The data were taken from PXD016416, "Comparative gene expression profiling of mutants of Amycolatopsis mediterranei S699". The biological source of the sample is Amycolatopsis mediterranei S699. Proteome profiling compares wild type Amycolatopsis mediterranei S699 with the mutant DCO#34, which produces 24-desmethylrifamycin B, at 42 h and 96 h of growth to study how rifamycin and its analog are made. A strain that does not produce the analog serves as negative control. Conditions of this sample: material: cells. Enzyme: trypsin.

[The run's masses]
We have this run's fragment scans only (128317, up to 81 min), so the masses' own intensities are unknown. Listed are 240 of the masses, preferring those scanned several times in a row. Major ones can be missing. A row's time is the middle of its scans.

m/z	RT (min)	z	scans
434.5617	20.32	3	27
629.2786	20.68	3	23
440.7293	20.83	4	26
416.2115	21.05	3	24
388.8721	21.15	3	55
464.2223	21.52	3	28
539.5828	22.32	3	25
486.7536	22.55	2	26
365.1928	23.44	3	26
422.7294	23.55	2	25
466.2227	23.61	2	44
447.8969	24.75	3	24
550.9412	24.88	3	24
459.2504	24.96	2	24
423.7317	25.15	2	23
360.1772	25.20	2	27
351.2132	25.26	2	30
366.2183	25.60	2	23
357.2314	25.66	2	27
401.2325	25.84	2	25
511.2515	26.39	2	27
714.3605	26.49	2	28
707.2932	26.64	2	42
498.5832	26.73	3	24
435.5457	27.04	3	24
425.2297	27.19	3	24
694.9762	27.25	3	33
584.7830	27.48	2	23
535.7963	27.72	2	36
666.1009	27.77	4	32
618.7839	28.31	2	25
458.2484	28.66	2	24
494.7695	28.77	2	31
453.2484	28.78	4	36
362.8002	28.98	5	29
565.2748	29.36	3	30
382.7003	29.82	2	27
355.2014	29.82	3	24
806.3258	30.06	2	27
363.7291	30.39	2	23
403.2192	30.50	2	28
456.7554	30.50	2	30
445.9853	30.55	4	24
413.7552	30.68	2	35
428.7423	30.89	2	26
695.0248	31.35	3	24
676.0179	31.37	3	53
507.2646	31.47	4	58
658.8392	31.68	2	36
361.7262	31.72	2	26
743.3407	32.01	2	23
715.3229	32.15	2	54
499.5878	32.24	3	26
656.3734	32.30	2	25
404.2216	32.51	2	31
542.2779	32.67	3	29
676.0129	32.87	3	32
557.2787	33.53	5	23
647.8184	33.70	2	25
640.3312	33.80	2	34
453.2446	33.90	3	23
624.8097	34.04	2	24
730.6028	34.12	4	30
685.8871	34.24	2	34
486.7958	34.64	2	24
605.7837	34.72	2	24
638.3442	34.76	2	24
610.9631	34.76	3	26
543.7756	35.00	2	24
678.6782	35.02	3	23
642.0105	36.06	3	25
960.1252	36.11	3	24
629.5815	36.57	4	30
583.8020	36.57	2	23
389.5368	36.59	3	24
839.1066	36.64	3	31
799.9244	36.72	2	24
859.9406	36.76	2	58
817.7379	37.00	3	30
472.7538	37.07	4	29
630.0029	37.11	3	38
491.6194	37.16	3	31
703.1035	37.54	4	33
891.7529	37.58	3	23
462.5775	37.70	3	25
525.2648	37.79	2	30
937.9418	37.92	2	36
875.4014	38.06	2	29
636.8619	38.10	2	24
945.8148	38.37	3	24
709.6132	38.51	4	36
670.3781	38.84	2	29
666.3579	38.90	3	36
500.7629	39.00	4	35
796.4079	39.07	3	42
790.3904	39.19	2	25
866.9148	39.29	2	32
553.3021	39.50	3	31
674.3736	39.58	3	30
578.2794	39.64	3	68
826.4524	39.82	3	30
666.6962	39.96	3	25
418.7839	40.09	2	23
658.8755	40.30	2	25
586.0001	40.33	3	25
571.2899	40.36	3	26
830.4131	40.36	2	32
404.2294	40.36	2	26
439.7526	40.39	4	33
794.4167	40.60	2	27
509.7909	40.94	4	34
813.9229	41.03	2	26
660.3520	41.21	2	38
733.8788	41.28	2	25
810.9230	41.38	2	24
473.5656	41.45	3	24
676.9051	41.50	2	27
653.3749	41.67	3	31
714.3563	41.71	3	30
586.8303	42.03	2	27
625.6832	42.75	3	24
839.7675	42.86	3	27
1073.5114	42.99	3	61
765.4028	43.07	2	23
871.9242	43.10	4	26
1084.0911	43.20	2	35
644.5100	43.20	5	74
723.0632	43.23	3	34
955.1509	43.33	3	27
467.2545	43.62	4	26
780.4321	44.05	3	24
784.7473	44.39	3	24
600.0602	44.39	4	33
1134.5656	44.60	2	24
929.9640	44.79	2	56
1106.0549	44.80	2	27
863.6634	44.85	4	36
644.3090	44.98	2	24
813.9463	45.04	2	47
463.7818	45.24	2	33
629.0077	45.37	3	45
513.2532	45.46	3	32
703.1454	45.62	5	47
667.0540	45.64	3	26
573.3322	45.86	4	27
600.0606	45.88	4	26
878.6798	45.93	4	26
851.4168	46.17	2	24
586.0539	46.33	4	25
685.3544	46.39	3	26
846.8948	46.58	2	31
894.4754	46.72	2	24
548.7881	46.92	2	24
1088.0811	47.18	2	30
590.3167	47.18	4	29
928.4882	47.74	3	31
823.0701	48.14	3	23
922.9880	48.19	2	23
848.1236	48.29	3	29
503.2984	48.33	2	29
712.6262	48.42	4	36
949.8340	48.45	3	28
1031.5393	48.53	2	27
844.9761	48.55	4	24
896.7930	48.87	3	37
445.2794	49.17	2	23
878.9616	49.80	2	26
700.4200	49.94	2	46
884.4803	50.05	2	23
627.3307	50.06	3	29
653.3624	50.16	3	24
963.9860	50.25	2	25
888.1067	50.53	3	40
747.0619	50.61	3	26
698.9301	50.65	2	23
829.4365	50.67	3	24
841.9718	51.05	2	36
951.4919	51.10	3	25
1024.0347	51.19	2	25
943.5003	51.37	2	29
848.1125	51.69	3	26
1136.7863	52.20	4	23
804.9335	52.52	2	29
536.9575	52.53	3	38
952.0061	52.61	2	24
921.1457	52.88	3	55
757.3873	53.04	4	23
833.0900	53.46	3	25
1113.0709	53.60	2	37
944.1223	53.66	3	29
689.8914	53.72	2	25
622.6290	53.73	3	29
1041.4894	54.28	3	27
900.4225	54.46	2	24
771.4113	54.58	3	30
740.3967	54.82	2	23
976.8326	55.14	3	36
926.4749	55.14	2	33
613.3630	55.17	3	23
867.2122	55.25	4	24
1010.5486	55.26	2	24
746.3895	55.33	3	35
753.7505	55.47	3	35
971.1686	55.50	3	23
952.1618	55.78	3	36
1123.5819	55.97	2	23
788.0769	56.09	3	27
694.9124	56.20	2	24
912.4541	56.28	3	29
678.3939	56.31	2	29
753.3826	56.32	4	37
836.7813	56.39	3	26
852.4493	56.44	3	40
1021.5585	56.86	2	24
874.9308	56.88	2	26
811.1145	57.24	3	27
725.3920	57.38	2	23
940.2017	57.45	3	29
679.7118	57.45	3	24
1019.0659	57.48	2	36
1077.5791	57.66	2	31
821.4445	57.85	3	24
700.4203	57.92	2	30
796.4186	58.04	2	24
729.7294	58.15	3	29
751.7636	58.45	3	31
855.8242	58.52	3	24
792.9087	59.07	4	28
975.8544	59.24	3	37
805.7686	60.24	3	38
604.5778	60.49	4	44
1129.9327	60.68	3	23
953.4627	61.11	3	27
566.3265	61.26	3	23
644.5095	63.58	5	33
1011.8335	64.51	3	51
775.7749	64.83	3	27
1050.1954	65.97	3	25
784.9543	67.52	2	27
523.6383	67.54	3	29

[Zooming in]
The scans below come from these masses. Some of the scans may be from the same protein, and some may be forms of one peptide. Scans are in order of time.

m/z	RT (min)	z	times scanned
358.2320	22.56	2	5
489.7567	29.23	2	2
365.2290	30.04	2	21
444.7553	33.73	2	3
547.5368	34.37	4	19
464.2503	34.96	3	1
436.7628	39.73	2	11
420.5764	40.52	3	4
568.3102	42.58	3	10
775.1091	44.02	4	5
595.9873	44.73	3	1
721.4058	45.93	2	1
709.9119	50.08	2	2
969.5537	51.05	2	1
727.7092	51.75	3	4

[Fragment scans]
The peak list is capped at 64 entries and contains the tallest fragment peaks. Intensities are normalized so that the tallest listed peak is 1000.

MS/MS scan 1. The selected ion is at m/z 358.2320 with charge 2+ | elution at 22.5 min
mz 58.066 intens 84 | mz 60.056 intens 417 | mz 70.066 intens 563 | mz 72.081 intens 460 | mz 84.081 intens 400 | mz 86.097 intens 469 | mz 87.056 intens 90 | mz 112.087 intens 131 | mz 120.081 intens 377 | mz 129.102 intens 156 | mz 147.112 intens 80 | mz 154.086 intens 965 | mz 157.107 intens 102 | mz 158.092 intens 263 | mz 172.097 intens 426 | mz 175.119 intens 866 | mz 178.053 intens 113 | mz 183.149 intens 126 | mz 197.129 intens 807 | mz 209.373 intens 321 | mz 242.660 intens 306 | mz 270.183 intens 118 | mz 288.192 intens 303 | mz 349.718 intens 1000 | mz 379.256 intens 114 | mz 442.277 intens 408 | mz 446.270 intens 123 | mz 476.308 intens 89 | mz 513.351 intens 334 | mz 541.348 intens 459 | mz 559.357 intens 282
Peak identities: nothing assigned
Candidate peptides: not identified

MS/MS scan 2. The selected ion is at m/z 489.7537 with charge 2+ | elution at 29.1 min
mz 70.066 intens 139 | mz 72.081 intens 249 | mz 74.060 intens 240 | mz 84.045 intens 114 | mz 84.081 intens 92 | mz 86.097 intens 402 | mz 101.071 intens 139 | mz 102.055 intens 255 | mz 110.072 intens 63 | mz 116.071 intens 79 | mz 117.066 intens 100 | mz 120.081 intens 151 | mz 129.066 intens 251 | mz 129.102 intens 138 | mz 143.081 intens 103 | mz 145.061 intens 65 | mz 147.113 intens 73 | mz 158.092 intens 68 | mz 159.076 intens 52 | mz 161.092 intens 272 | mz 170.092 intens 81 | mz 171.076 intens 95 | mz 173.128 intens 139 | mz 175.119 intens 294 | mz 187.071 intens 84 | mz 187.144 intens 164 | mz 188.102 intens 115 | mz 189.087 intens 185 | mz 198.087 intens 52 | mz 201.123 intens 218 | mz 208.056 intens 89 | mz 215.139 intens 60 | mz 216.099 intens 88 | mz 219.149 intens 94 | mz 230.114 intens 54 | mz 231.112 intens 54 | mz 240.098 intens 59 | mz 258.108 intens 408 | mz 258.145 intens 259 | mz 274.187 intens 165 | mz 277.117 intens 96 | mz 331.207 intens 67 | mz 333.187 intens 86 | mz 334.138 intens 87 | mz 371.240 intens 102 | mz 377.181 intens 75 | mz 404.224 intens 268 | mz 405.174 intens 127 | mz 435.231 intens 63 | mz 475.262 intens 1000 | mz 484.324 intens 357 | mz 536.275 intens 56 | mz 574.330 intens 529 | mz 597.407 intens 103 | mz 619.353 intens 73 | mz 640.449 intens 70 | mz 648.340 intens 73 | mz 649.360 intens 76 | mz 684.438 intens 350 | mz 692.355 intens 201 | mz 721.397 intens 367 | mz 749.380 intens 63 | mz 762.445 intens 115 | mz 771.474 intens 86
Peak identities: y(1) +R (175.119); y(3) +AS (333.187); y(4) +A (404.224); y(5) +A (475.262); y(6) +V (574.330); y(7) +F (721.397); b(2) +AG (129.066); b(3) +E (258.108); b(4) +F (405.174); y(1)-NH3 (158.092); b(3)-H2O (240.098); a(2) (101.071); a(3) (230.114); a(4) (377.181); int. GEF (334.138); V immonium (72.081); E-H2O immonium (84.045); E immonium (102.055); F immonium (120.081)
Candidate peptides: {"AGEFVAAASR": "99%"}
From: Keto-hydroxyglutarate-aldolase/keto-deoxy-phosphogluconate aldolase (RAM_39665, A0A9R0P519)

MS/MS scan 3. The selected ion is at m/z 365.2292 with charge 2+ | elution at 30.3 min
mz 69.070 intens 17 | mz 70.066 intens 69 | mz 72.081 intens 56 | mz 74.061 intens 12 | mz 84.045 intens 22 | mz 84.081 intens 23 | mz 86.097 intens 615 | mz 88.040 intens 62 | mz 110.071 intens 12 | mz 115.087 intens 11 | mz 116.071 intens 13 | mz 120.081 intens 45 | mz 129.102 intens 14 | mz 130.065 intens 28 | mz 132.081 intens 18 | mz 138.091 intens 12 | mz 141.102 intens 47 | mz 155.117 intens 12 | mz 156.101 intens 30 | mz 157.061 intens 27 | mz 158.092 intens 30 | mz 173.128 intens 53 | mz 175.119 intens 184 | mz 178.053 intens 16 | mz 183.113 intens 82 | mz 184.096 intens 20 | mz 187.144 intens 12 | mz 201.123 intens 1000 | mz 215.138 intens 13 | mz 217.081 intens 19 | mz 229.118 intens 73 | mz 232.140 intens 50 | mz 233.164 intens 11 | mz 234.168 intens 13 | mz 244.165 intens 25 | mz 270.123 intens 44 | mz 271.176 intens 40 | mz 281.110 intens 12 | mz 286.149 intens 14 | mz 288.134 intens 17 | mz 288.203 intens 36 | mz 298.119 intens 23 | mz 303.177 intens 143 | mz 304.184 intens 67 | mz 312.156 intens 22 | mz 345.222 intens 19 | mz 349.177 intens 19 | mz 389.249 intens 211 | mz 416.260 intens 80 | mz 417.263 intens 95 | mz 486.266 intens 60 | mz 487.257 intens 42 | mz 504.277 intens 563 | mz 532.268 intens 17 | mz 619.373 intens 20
Peak identities: nothing assigned
Candidate peptides: unknown

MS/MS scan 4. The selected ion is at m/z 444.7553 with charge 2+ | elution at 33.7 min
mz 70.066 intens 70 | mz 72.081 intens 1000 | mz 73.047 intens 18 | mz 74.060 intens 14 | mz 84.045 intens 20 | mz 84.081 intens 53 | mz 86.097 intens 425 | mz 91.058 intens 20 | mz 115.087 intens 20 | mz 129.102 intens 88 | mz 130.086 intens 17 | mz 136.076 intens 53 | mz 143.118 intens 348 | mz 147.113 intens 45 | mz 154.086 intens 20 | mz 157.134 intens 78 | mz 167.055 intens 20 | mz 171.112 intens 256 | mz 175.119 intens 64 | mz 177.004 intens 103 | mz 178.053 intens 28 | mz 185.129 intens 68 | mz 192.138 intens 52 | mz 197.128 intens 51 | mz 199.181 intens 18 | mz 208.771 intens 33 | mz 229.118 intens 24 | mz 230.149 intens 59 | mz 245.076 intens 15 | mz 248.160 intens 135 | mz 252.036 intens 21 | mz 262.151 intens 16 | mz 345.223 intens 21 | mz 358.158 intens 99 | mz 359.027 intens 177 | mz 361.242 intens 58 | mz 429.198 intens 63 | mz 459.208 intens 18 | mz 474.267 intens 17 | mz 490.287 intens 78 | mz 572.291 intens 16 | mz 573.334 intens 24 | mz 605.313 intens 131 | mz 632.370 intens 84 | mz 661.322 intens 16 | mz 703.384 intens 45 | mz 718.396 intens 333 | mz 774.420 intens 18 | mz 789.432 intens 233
Peak identities: y(1) +K (147.113); y(2) +T (248.160); y(3) +I (361.242); y(4) +E (490.287); y(5) +D (605.313); y(6) +L (718.396); y(7) +A (789.432); b(2) +VA (171.112); y(1)-H2O (129.102); y(1)-NH3 (130.086); y(2)-H2O (230.149); a(2) (143.118); int. AL-CO (157.134); int. AL (185.129); int. LD (229.118); int. DE (245.076); int. LDE (358.158); int. ALDE (429.198); int. DEIT (459.208); V immonium (72.081); T immonium (74.060); E-H2O immonium (84.045); K-NH3 immonium (84.081); L/I immonium (86.097)
Candidate peptides: {"VALDEITK": "99%"}
From: Glutamate dehydrogenase (RAM_35035, A0A9R0UC81)

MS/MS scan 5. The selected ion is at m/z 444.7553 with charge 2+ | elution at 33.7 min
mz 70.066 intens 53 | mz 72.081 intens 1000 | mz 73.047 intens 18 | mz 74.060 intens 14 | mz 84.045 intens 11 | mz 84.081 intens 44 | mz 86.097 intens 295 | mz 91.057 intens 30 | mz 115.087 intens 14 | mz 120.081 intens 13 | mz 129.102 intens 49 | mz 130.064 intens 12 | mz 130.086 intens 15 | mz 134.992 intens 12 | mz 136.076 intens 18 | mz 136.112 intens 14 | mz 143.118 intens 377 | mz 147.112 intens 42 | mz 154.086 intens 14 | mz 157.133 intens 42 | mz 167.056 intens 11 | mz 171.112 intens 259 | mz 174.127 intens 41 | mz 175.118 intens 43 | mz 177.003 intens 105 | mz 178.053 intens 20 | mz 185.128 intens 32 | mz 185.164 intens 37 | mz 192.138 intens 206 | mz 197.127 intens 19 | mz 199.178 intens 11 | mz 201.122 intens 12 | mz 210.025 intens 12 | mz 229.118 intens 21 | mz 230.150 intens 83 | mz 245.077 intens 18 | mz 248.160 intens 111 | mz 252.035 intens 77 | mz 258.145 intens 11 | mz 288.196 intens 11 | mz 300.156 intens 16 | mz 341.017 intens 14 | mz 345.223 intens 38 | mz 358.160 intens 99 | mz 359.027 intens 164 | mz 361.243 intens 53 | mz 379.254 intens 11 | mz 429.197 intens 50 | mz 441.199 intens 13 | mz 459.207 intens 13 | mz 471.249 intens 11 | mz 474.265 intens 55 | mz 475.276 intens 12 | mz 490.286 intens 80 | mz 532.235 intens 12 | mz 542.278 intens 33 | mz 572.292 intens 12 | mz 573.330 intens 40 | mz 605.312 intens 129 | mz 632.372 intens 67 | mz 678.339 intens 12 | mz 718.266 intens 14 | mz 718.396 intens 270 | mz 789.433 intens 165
The same precursor as scan 4 and at about the same time. Shared peaks include that scan's b(2), y(1), y(2), y(3), y(4), y(5), y(6) and y(7).
Peak identities: y(1) +K (147.112); y(2) +T (248.160); y(3) +I (361.243); y(4) +E (490.286); y(5) +D (605.312); y(6) +L (718.396); y(7) +A (789.433); b(2) +VA (171.112); y(1)-H2O (129.102); y(1)-NH3 (130.086); y(2)-H2O (230.150); a(2) (143.118); int. AL-CO (157.133); int. AL (185.128); int. LD-CO (201.122); int. LD (229.118); int. DE (245.077); int. ALD (300.156); int. LDE (358.160); int. ALDE (429.197); int. DEIT (459.207); V immonium (72.081); T immonium (74.060); E-H2O immonium (84.045); K-NH3 immonium (84.081); L/I immonium (86.097)
Candidate peptides: {"VALDEITK": "99%"}
From: Glutamate dehydrogenase (RAM_35035, A0A9R0UC81)

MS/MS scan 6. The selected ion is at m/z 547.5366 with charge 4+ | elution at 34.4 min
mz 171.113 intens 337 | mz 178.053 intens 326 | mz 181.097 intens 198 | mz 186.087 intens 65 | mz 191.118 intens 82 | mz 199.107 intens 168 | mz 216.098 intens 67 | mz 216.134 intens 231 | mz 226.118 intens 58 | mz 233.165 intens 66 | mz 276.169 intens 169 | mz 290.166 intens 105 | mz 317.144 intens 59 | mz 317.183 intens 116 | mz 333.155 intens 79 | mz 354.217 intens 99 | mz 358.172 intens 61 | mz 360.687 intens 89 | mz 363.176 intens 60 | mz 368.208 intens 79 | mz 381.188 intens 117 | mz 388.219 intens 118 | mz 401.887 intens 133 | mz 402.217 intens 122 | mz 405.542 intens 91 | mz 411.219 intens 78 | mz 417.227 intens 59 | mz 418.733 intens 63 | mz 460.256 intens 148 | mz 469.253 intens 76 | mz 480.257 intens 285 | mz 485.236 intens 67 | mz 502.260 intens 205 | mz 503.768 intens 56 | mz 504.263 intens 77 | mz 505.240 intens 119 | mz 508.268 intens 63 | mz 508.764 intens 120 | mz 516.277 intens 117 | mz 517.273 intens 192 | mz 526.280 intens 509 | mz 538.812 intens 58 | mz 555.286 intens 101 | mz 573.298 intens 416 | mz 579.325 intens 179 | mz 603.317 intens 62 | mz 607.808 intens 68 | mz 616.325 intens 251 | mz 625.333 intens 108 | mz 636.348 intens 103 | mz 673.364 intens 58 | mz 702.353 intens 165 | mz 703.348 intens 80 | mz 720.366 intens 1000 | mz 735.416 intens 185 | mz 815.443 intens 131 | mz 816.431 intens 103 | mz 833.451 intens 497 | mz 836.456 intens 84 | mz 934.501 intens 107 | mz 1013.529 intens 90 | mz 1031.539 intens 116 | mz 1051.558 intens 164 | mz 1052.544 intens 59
Peak identities: nothing assigned
Candidate peptides: no peptide assigned

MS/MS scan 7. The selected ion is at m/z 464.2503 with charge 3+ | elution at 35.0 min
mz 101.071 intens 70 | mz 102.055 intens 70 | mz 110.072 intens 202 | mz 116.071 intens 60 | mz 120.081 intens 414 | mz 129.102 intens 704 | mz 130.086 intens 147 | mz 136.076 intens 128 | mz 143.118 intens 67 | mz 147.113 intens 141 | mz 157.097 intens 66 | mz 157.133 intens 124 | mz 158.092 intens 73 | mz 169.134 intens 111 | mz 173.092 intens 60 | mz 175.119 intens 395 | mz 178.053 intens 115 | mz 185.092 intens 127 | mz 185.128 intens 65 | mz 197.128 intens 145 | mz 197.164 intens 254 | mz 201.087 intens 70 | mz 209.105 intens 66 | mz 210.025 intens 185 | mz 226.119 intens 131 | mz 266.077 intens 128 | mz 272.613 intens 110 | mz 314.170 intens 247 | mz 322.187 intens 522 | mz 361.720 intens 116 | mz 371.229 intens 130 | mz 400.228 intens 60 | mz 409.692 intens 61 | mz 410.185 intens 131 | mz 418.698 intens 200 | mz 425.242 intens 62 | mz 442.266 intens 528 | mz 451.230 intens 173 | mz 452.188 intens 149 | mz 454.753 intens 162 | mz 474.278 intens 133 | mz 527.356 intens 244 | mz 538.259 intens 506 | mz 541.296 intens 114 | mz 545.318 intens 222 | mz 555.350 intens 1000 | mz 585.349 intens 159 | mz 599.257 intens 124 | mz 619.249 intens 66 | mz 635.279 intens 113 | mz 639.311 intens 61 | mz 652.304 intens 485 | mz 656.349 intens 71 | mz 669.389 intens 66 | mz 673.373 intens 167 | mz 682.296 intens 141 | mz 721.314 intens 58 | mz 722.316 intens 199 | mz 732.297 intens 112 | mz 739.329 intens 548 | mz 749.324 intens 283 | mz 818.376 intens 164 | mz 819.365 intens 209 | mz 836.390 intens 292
Peak identities: y(1) +R (175.119); y(2) +F (322.187); y(3) +E (451.230); y(3) 2+ (226.119); y(4) +S (538.259); y(5) +N (652.304); y(7) +PS (836.390); y(7) 2+ (418.698); b(3) +KLE (371.229); b(4) +A (442.266); b(5) +L (555.350); y(1)-NH3 (158.092); y(5)-NH3 (635.279); y(6)-NH3 (722.316); y(7)-H2O (818.376); y(7)-NH3 (819.365); y(7)-H2O 2+ (409.692); y(7)-NH3 2+ (410.185); b(4)-NH3 (425.242); a(5) (527.356); int. PS-CO (157.097); int. AL-CO (157.133); int. EA-CO (173.092); int. PS (185.092); int. AL (185.128); int. EA (201.087); int. LEA (314.170); E immonium (102.055); F immonium (120.081)
Candidate peptides: {"KLEALPSNSEFR": "99%"}
From: Glutamate dehydrogenase (RAM_35035, A0A9R0UC81)

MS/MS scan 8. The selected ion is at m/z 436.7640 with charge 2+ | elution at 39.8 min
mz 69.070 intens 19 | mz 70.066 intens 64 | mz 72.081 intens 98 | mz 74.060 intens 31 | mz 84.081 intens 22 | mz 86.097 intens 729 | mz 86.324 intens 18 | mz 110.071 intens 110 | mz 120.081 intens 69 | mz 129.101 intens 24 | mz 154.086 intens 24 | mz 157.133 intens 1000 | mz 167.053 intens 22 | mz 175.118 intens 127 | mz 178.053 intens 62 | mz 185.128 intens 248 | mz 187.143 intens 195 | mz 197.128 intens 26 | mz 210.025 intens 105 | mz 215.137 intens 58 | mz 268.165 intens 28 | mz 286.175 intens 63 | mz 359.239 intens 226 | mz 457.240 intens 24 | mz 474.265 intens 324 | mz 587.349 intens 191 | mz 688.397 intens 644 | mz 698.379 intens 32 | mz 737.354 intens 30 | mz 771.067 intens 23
Peak identities: y(1) +R (175.118); y(3) +AL (359.239); y(4) +D (474.265); y(5) +L (587.349); y(6) +T (688.397); b(2) +AI (185.128); b(3) +T (286.175); y(4)-NH3 (457.240); b(3)-H2O (268.165); a(2) (157.133); int. IT-CO (187.143); int. IT-H2O (197.128); int. IT (215.137); T immonium (74.060); L/I immonium (86.097)
Candidate peptides: {"AITLDALR": "99%"}
From: Glutamate dehydrogenase (RAM_35035, A0A9R0UC81)

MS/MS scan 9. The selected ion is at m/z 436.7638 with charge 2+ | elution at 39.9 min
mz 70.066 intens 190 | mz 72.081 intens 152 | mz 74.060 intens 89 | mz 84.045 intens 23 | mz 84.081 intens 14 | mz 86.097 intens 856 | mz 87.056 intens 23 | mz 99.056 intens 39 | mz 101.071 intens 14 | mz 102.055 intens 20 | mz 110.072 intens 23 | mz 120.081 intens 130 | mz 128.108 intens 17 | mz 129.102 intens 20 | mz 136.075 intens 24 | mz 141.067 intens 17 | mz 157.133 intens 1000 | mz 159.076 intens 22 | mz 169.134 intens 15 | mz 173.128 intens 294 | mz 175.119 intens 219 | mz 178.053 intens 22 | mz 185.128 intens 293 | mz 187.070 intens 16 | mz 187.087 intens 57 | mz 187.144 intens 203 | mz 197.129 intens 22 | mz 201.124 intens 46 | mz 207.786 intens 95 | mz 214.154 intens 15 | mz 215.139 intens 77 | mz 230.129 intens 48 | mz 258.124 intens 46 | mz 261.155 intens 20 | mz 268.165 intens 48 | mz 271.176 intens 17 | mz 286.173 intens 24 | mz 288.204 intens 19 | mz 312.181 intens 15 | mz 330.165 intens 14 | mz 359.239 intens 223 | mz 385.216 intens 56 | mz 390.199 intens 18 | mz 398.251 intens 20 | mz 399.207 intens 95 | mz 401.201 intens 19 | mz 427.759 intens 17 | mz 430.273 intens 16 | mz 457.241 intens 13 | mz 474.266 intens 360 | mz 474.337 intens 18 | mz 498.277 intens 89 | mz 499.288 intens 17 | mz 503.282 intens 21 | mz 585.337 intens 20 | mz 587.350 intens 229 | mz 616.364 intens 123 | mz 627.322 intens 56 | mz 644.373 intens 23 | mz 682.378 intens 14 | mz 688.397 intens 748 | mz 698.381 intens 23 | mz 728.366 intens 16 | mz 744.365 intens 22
Same precursor as scan 8 and at about the same time. Recurring here: scan 8's b(2), b(3), y(1), y(3), y(4), y(5) and y(6).
Peak identities: y(1) +R (175.119); y(2) +L (288.204); y(3) +A (359.239); y(4) +D (474.266); y(5) +L (587.350); y(6) +T (688.397); b(2) +AI (185.128); b(3) +T (286.173); y(2)-NH3 (271.176); y(4)-NH3 (457.241); b(3)-H2O (268.165); a(2) (157.133); prec-H2O 2+ (427.759); int. DA-CO (159.076); int. DA (187.070); int. IT-CO (187.144); int. IT-H2O (197.129); int. IT (215.139); int. TLD (330.165); int. TLDA (401.201); T immonium (74.060); L/I immonium (86.097)
Candidate peptides: {"AITLDALR": "99%"}
From: Glutamate dehydrogenase (RAM_35035, A0A9R0UC81)

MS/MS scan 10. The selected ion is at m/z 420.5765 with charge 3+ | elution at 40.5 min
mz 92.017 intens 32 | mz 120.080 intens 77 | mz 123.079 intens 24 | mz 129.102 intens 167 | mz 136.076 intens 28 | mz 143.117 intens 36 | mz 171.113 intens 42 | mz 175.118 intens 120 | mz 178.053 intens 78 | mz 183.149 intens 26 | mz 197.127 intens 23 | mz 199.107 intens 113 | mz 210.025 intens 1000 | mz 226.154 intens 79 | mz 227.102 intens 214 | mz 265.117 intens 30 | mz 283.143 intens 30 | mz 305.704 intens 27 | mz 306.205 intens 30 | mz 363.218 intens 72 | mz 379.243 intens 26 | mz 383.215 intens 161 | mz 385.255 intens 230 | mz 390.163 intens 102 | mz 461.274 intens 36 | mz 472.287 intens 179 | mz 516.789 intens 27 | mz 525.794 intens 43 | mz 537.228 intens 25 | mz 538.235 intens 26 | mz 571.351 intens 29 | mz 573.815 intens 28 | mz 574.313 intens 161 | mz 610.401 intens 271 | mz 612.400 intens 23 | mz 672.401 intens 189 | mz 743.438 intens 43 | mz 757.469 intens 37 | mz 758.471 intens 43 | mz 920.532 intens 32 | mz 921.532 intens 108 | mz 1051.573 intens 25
Peak identities: y(1) +R (175.118); y(3) +PL (385.255); y(5) +PK (610.401); y(5) 2+ (305.704); y(6) +F (757.469); y(6) 2+ (379.243); y(7) +Y (920.532); y(9) 2+ +PE (573.815); a(2) (183.149); int. PEY (390.163); F immonium (120.080); Y immonium (136.076)
Candidate peptides: {"LPEYFPKPLR": "99%"}
From: Glutamate dehydrogenase (RAM_35035, A0A9R0UC81)

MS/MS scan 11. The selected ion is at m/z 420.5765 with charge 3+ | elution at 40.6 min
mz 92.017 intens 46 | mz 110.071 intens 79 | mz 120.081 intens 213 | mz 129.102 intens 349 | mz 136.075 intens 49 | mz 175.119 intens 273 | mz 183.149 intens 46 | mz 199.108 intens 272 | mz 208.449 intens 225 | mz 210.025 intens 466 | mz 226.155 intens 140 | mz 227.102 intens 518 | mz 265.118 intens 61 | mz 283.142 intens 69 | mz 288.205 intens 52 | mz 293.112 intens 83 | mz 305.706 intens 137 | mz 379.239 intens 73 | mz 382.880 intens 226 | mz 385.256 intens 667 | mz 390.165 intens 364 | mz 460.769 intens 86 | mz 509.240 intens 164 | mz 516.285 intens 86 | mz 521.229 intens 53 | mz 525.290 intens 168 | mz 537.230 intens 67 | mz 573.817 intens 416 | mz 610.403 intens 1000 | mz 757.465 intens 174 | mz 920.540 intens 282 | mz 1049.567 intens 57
The same precursor as scan 10 and at about the same time. Recurring here: that scan's y(1), y(3), y(5), y(5) 2+, y(6), y(6) 2+, y(7) and y(9) 2+.
Peak identities: y(1) +R (175.119); y(2) +L (288.205); y(3) +P (385.256); y(5) +PK (610.403); y(5) 2+ (305.706); y(6) +F (757.465); y(6) 2+ (379.239); y(7) +Y (920.540); y(7) 2+ (460.769); y(8) +E (1049.567); y(8) 2+ (525.290); y(9) 2+ +P (573.817); y(9) 3+ (382.880); y(8)-H2O 2+ (516.285); a(2) (183.149); int. PE-CO (199.108); int. PK (226.155); int. PE (227.102); int. EY-CO (265.118); int. EY (293.112); int. PEY (390.165); int. PEYF (537.230); F immonium (120.081); Y immonium (136.075)
Candidate peptides: {"LPEYFPKPLR": "99%"}
From: Glutamate dehydrogenase (RAM_35035, A0A9R0UC81)

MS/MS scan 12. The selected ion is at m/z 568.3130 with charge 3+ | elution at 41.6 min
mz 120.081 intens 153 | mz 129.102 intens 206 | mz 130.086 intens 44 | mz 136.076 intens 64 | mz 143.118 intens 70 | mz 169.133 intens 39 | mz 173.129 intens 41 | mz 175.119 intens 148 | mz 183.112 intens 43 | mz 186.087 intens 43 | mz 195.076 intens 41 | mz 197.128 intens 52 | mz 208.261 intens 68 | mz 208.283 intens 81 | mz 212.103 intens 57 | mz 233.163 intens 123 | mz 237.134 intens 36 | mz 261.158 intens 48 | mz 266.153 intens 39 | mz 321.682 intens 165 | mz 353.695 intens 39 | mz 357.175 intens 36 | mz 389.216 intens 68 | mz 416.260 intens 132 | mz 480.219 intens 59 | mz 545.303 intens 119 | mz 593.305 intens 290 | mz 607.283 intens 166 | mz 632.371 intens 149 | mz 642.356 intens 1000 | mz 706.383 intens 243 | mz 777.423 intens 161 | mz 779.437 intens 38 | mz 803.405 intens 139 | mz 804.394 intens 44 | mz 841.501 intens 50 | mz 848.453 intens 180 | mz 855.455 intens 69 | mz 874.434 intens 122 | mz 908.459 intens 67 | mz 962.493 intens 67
Peak identities: y(1) +R (175.119); y(4) +GLA (416.260); y(5) +E (545.303); y(6) +P (642.356); y(6) 2+ (321.682); y(8) +NV (855.455); b(2) +HV (237.134); b(4) +NE (480.219); b(5) +L (593.305); b(6) +I (706.383); b(6) 2+ (353.695); b(7) +A (777.423); b(7) 2+ (389.216); b(8) +A (848.453); b(9) +N (962.493); int. VP-CO (169.133); int. AN (186.087); int. VP (197.128); int. NEL (357.175)
Candidate peptides: {"HVNELIAANVPEGLAR": "99%"}
From: Glutamate dehydrogenase (RAM_35035, A0A9R0UC81)

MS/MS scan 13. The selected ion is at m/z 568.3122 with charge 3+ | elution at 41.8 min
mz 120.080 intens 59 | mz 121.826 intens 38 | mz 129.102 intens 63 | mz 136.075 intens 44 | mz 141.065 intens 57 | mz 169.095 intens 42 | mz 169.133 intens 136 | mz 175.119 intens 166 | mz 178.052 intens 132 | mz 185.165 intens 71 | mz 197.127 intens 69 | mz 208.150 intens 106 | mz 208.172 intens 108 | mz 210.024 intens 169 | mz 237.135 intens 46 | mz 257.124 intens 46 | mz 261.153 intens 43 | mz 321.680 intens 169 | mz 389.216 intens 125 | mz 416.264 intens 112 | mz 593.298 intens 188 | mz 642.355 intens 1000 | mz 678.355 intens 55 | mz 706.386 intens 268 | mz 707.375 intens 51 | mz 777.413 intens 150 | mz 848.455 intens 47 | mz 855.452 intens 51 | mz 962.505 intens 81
The same precursor as scan 12 and at about the same time. The peaks in common include that scan's b(7) 2+, b(8), b(9), y(1), y(4), y(6), y(6) 2+ and y(8).
Peak identities: y(1) +R (175.119); y(4) +GLA (416.264); y(6) +PE (642.355); y(6) 2+ (321.680); y(8) +NV (855.452); b(2) +HV (237.135); b(5) +NEL (593.298); b(6) +I (706.386); b(7) +A (777.413); b(7) 2+ (389.216); b(8) +A (848.455); b(9) +N (962.505); int. VP-CO (169.133); int. VP (197.127); int. AAN (257.124)
Candidate peptides: {"HVNELIAANVPEGLAR": "99%"}
From: Glutamate dehydrogenase (RAM_35035, A0A9R0UC81)

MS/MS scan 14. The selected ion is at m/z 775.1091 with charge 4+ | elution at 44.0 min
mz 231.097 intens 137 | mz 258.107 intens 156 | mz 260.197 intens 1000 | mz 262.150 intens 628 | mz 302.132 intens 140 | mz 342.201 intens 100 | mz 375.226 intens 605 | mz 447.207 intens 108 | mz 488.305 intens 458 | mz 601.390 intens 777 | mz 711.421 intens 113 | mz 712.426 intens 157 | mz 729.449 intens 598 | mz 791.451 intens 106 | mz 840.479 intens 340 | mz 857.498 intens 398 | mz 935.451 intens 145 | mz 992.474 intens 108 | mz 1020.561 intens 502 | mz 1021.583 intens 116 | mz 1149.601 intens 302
Peak identities: nothing assigned
Candidate peptides: no reliable match

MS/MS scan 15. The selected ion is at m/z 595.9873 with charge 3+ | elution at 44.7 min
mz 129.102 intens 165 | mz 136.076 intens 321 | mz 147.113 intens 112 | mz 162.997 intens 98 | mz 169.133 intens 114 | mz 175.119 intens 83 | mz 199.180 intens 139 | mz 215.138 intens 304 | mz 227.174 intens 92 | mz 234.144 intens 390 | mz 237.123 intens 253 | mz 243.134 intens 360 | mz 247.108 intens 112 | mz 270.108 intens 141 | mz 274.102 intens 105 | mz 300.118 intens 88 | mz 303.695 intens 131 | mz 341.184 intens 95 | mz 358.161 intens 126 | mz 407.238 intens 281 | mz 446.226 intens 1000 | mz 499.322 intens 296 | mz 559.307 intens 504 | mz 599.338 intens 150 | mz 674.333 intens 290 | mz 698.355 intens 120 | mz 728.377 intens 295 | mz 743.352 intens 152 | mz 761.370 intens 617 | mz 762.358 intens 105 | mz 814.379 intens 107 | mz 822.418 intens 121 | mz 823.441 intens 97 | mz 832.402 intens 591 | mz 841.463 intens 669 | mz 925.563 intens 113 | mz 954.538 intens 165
Peak identities: y(1) +K (147.113); y(2) +S (234.144); y(4) +PD (446.226); y(5) +L (559.307); y(6) +D (674.333); y(7) +S (761.370); y(8) +A (832.402); b(2) +LE (243.134); b(5) +LKD (599.338); b(6) +E (728.377); b(7) +L (841.463); y(1)-H2O (129.102); y(7)-H2O (743.352); a(2) (215.138); int. LL-CO (199.180); int. LL (227.174); int. ASD (274.102); int. PDS (300.118); int. DEL (358.161)
Candidate peptides: {"LELKDELLASDLPDSK": "99%"}
From: Glutamate dehydrogenase (RAM_35035, A0A9R0UC81)

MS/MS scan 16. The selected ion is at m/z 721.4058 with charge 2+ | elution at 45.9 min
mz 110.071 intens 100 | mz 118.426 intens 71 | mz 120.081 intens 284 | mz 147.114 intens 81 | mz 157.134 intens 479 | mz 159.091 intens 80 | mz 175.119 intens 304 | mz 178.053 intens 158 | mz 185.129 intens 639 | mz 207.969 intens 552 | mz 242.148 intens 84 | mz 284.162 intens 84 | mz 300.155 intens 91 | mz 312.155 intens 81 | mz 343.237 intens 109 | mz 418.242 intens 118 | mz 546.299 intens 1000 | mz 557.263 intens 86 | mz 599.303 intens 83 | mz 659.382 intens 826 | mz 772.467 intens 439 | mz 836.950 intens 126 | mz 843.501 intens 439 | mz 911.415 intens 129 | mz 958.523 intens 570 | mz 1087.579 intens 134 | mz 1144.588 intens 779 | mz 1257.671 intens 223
Peak identities: y(1) +R (175.119); y(4) +GSV (418.242); y(6) +GA (546.299); y(7) +I (659.382); y(8) +L (772.467); y(9) +A (843.501); y(10) +D (958.523); y(11) +E (1087.579); y(12) +G (1144.588); y(13) +L (1257.671); b(2) +LA (185.129); b(6) (599.303); a(2) (157.134); int. ALG (242.148); int. LGE (300.155)
Candidate peptides: {"LALGEDALIGAGSVR": "99%"}
From: Keto-hydroxyglutarate-aldolase/keto-deoxy-phosphogluconate aldolase (RAM_39665, A0A9R0P519)

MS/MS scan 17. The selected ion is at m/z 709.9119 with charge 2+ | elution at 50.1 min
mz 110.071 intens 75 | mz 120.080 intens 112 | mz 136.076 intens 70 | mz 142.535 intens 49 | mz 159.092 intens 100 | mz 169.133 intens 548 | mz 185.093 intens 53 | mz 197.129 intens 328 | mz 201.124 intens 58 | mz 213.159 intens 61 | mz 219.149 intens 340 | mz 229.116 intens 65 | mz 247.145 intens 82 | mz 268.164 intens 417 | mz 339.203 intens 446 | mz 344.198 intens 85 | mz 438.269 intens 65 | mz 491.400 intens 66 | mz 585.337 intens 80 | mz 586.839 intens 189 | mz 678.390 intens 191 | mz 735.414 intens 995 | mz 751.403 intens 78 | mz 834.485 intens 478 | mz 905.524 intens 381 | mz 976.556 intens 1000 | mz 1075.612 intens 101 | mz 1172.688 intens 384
Peak identities: y(6) (678.390); y(7) +G (735.414); y(8) +V (834.485); y(9) +A (905.524); y(10) +A (976.556); y(11) +V (1075.612); y(12) +P (1172.688); y(12) 2+ (586.839); b(2) +VF (247.145); b(3) +P (344.198); b(6) +VAA (585.337); a(2) (219.149); int. PV-CO (169.133); int. PV (197.129); int. PVA (268.164); int. PVAA (339.203); int. PVAAV (438.269); F immonium (120.080); Y immonium (136.076)
Candidate peptides: {"VFPVAAVGGVAYLR": "99%"}
From: Keto-hydroxyglutarate-aldolase/keto-deoxy-phosphogluconate aldolase (RAM_39665, A0A9R0P519)

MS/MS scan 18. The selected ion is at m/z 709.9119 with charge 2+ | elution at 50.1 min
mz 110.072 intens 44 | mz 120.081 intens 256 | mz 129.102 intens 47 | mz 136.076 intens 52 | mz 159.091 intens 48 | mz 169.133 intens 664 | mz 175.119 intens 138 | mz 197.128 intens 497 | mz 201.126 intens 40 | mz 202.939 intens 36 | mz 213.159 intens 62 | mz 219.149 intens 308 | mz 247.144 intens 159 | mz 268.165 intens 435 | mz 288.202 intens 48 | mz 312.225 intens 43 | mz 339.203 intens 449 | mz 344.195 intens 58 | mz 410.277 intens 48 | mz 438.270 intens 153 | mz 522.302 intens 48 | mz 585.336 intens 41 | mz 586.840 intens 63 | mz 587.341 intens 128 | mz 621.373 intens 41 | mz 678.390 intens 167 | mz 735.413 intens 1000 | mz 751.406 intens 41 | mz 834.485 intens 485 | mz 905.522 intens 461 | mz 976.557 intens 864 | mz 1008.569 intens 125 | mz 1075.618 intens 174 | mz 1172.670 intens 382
The same precursor as scan 17 and at about the same time. The peaks in common include scan 17's y(6), y(7), y(8), y(9), y(10), y(11), y(12) and y(12) 2+.
Peak identities: y(1) +R (175.119); y(2) +L (288.202); y(4) +AY (522.302); y(5) +V (621.373); y(6) +G (678.390); y(7) +G (735.413); y(8) +V (834.485); y(9) +A (905.522); y(10) +A (976.557); y(11) +V (1075.618); y(12) +P (1172.670); y(12) 2+ (586.840); b(2) +VF (247.144); b(3) +P (344.195); b(6) +VAA (585.336); a(2) (219.149); int. PV-CO (169.133); int. PV (197.128); int. PVA (268.165); int. PVAA (339.203); int. PVAAV (438.270); F immonium (120.081); Y immonium (136.076)
Candidate peptides: {"VFPVAAVGGVAYLR": "99%"}
From: Keto-hydroxyglutarate-aldolase/keto-deoxy-phosphogluconate aldolase (RAM_39665, A0A9R0P519)

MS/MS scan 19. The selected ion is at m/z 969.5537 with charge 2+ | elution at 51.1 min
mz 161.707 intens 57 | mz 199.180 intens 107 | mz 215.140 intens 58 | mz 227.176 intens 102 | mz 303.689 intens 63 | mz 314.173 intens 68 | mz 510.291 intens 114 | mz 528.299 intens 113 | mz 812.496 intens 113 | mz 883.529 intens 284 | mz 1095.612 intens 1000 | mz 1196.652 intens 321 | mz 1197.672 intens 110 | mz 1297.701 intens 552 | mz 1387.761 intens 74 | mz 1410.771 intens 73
Peak identities: y(8) (812.496); y(9) +A (883.529); y(11) +PD (1095.612); y(12) +T (1196.652); y(13) +T (1297.701); y(14) +L (1410.771); b(2) +LL (227.176); b(5) +EAT (528.299); b(5)-H2O (510.291); a(2) (199.180)
Candidate peptides: {"LLEATLTTPDAPAAITALR": "90%"}
From: Keto-hydroxyglutarate-aldolase/keto-deoxy-phosphogluconate aldolase (RAM_39665, A0A9R0P519)

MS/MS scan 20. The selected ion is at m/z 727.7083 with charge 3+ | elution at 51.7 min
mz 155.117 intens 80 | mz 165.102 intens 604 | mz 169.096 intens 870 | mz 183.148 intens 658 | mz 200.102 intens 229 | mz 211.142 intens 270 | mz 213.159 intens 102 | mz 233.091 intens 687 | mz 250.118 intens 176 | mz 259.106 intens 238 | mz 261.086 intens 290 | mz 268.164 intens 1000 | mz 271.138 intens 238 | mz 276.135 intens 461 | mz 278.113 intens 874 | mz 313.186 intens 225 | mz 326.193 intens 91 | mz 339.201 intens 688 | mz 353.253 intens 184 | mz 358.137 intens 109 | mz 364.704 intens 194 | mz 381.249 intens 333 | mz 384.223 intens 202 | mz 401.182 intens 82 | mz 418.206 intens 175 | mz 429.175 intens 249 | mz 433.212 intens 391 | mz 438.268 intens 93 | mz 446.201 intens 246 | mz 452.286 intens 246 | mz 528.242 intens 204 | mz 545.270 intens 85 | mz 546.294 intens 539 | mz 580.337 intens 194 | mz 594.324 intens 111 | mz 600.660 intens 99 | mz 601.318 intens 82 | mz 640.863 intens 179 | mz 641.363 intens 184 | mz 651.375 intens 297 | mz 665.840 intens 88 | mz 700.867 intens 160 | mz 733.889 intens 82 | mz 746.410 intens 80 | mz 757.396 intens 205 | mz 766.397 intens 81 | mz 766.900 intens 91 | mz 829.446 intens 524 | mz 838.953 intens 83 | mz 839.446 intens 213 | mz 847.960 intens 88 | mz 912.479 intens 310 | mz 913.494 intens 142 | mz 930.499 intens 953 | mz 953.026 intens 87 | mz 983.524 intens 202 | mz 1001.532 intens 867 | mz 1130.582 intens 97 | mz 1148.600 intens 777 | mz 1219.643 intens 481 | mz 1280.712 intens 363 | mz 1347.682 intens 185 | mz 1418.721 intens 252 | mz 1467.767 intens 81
Peak identities: nothing assigned
Candidate peptides: not identified

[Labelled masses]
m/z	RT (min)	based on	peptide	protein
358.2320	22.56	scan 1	unlabelled	-
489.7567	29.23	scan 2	AGEFVAAASR	Keto-hydroxyglutarate-aldolase/keto-deoxy-phosphogluconate aldolase (A0A9R0P519)
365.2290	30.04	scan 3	unlabelled	-
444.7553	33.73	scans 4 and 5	VALDEITK	Glutamate dehydrogenase (A0A9R0UC81)
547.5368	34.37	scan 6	unlabelled	-
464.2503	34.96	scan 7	KLEALPSNSEFR	Glutamate dehydrogenase (A0A9R0UC81)
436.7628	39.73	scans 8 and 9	AITLDALR	Glutamate dehydrogenase (A0A9R0UC81)
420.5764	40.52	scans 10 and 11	LPEYFPKPLR	Glutamate dehydrogenase (A0A9R0UC81)
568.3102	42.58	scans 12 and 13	HVNELIAANVPEGLAR	Glutamate dehydrogenase (A0A9R0UC81)
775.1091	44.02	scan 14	unlabelled	-
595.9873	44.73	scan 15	LELKDELLASDLPDSK	Glutamate dehydrogenase (A0A9R0UC81)
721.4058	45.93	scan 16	LALGEDALIGAGSVR	Keto-hydroxyglutarate-aldolase/keto-deoxy-phosphogluconate aldolase (A0A9R0P519)
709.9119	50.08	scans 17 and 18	VFPVAAVGGVAYLR	Keto-hydroxyglutarate-aldolase/keto-deoxy-phosphogluconate aldolase (A0A9R0P519)
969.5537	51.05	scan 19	LLEATLTTPDAPAAITALR	Keto-hydroxyglutarate-aldolase/keto-deoxy-phosphogluconate aldolase (A0A9R0P519)
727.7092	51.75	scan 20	unlabelled	-

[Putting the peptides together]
- Scans 2, 16, 17, 18 and 19: 4 peptides of Keto-hydroxyglutarate-aldolase/keto-deoxy-phosphogluconate aldolase (RAM_39665, A0A9R0P519). These scans cover residues 39-72, 131-144 and 201-210 of its 214 residues.
- Scans 4, 5, 7, 8, 9, 10, 11, 12, 13 and 15: 6 peptides of Glutamate dehydrogenase (RAM_35035, A0A9R0UC81). These scans cover residues 1302-1313, 1336-1351, 1357-1366, 1507-1522, 1605-1612 and 1640-1647 of its 1668 residues.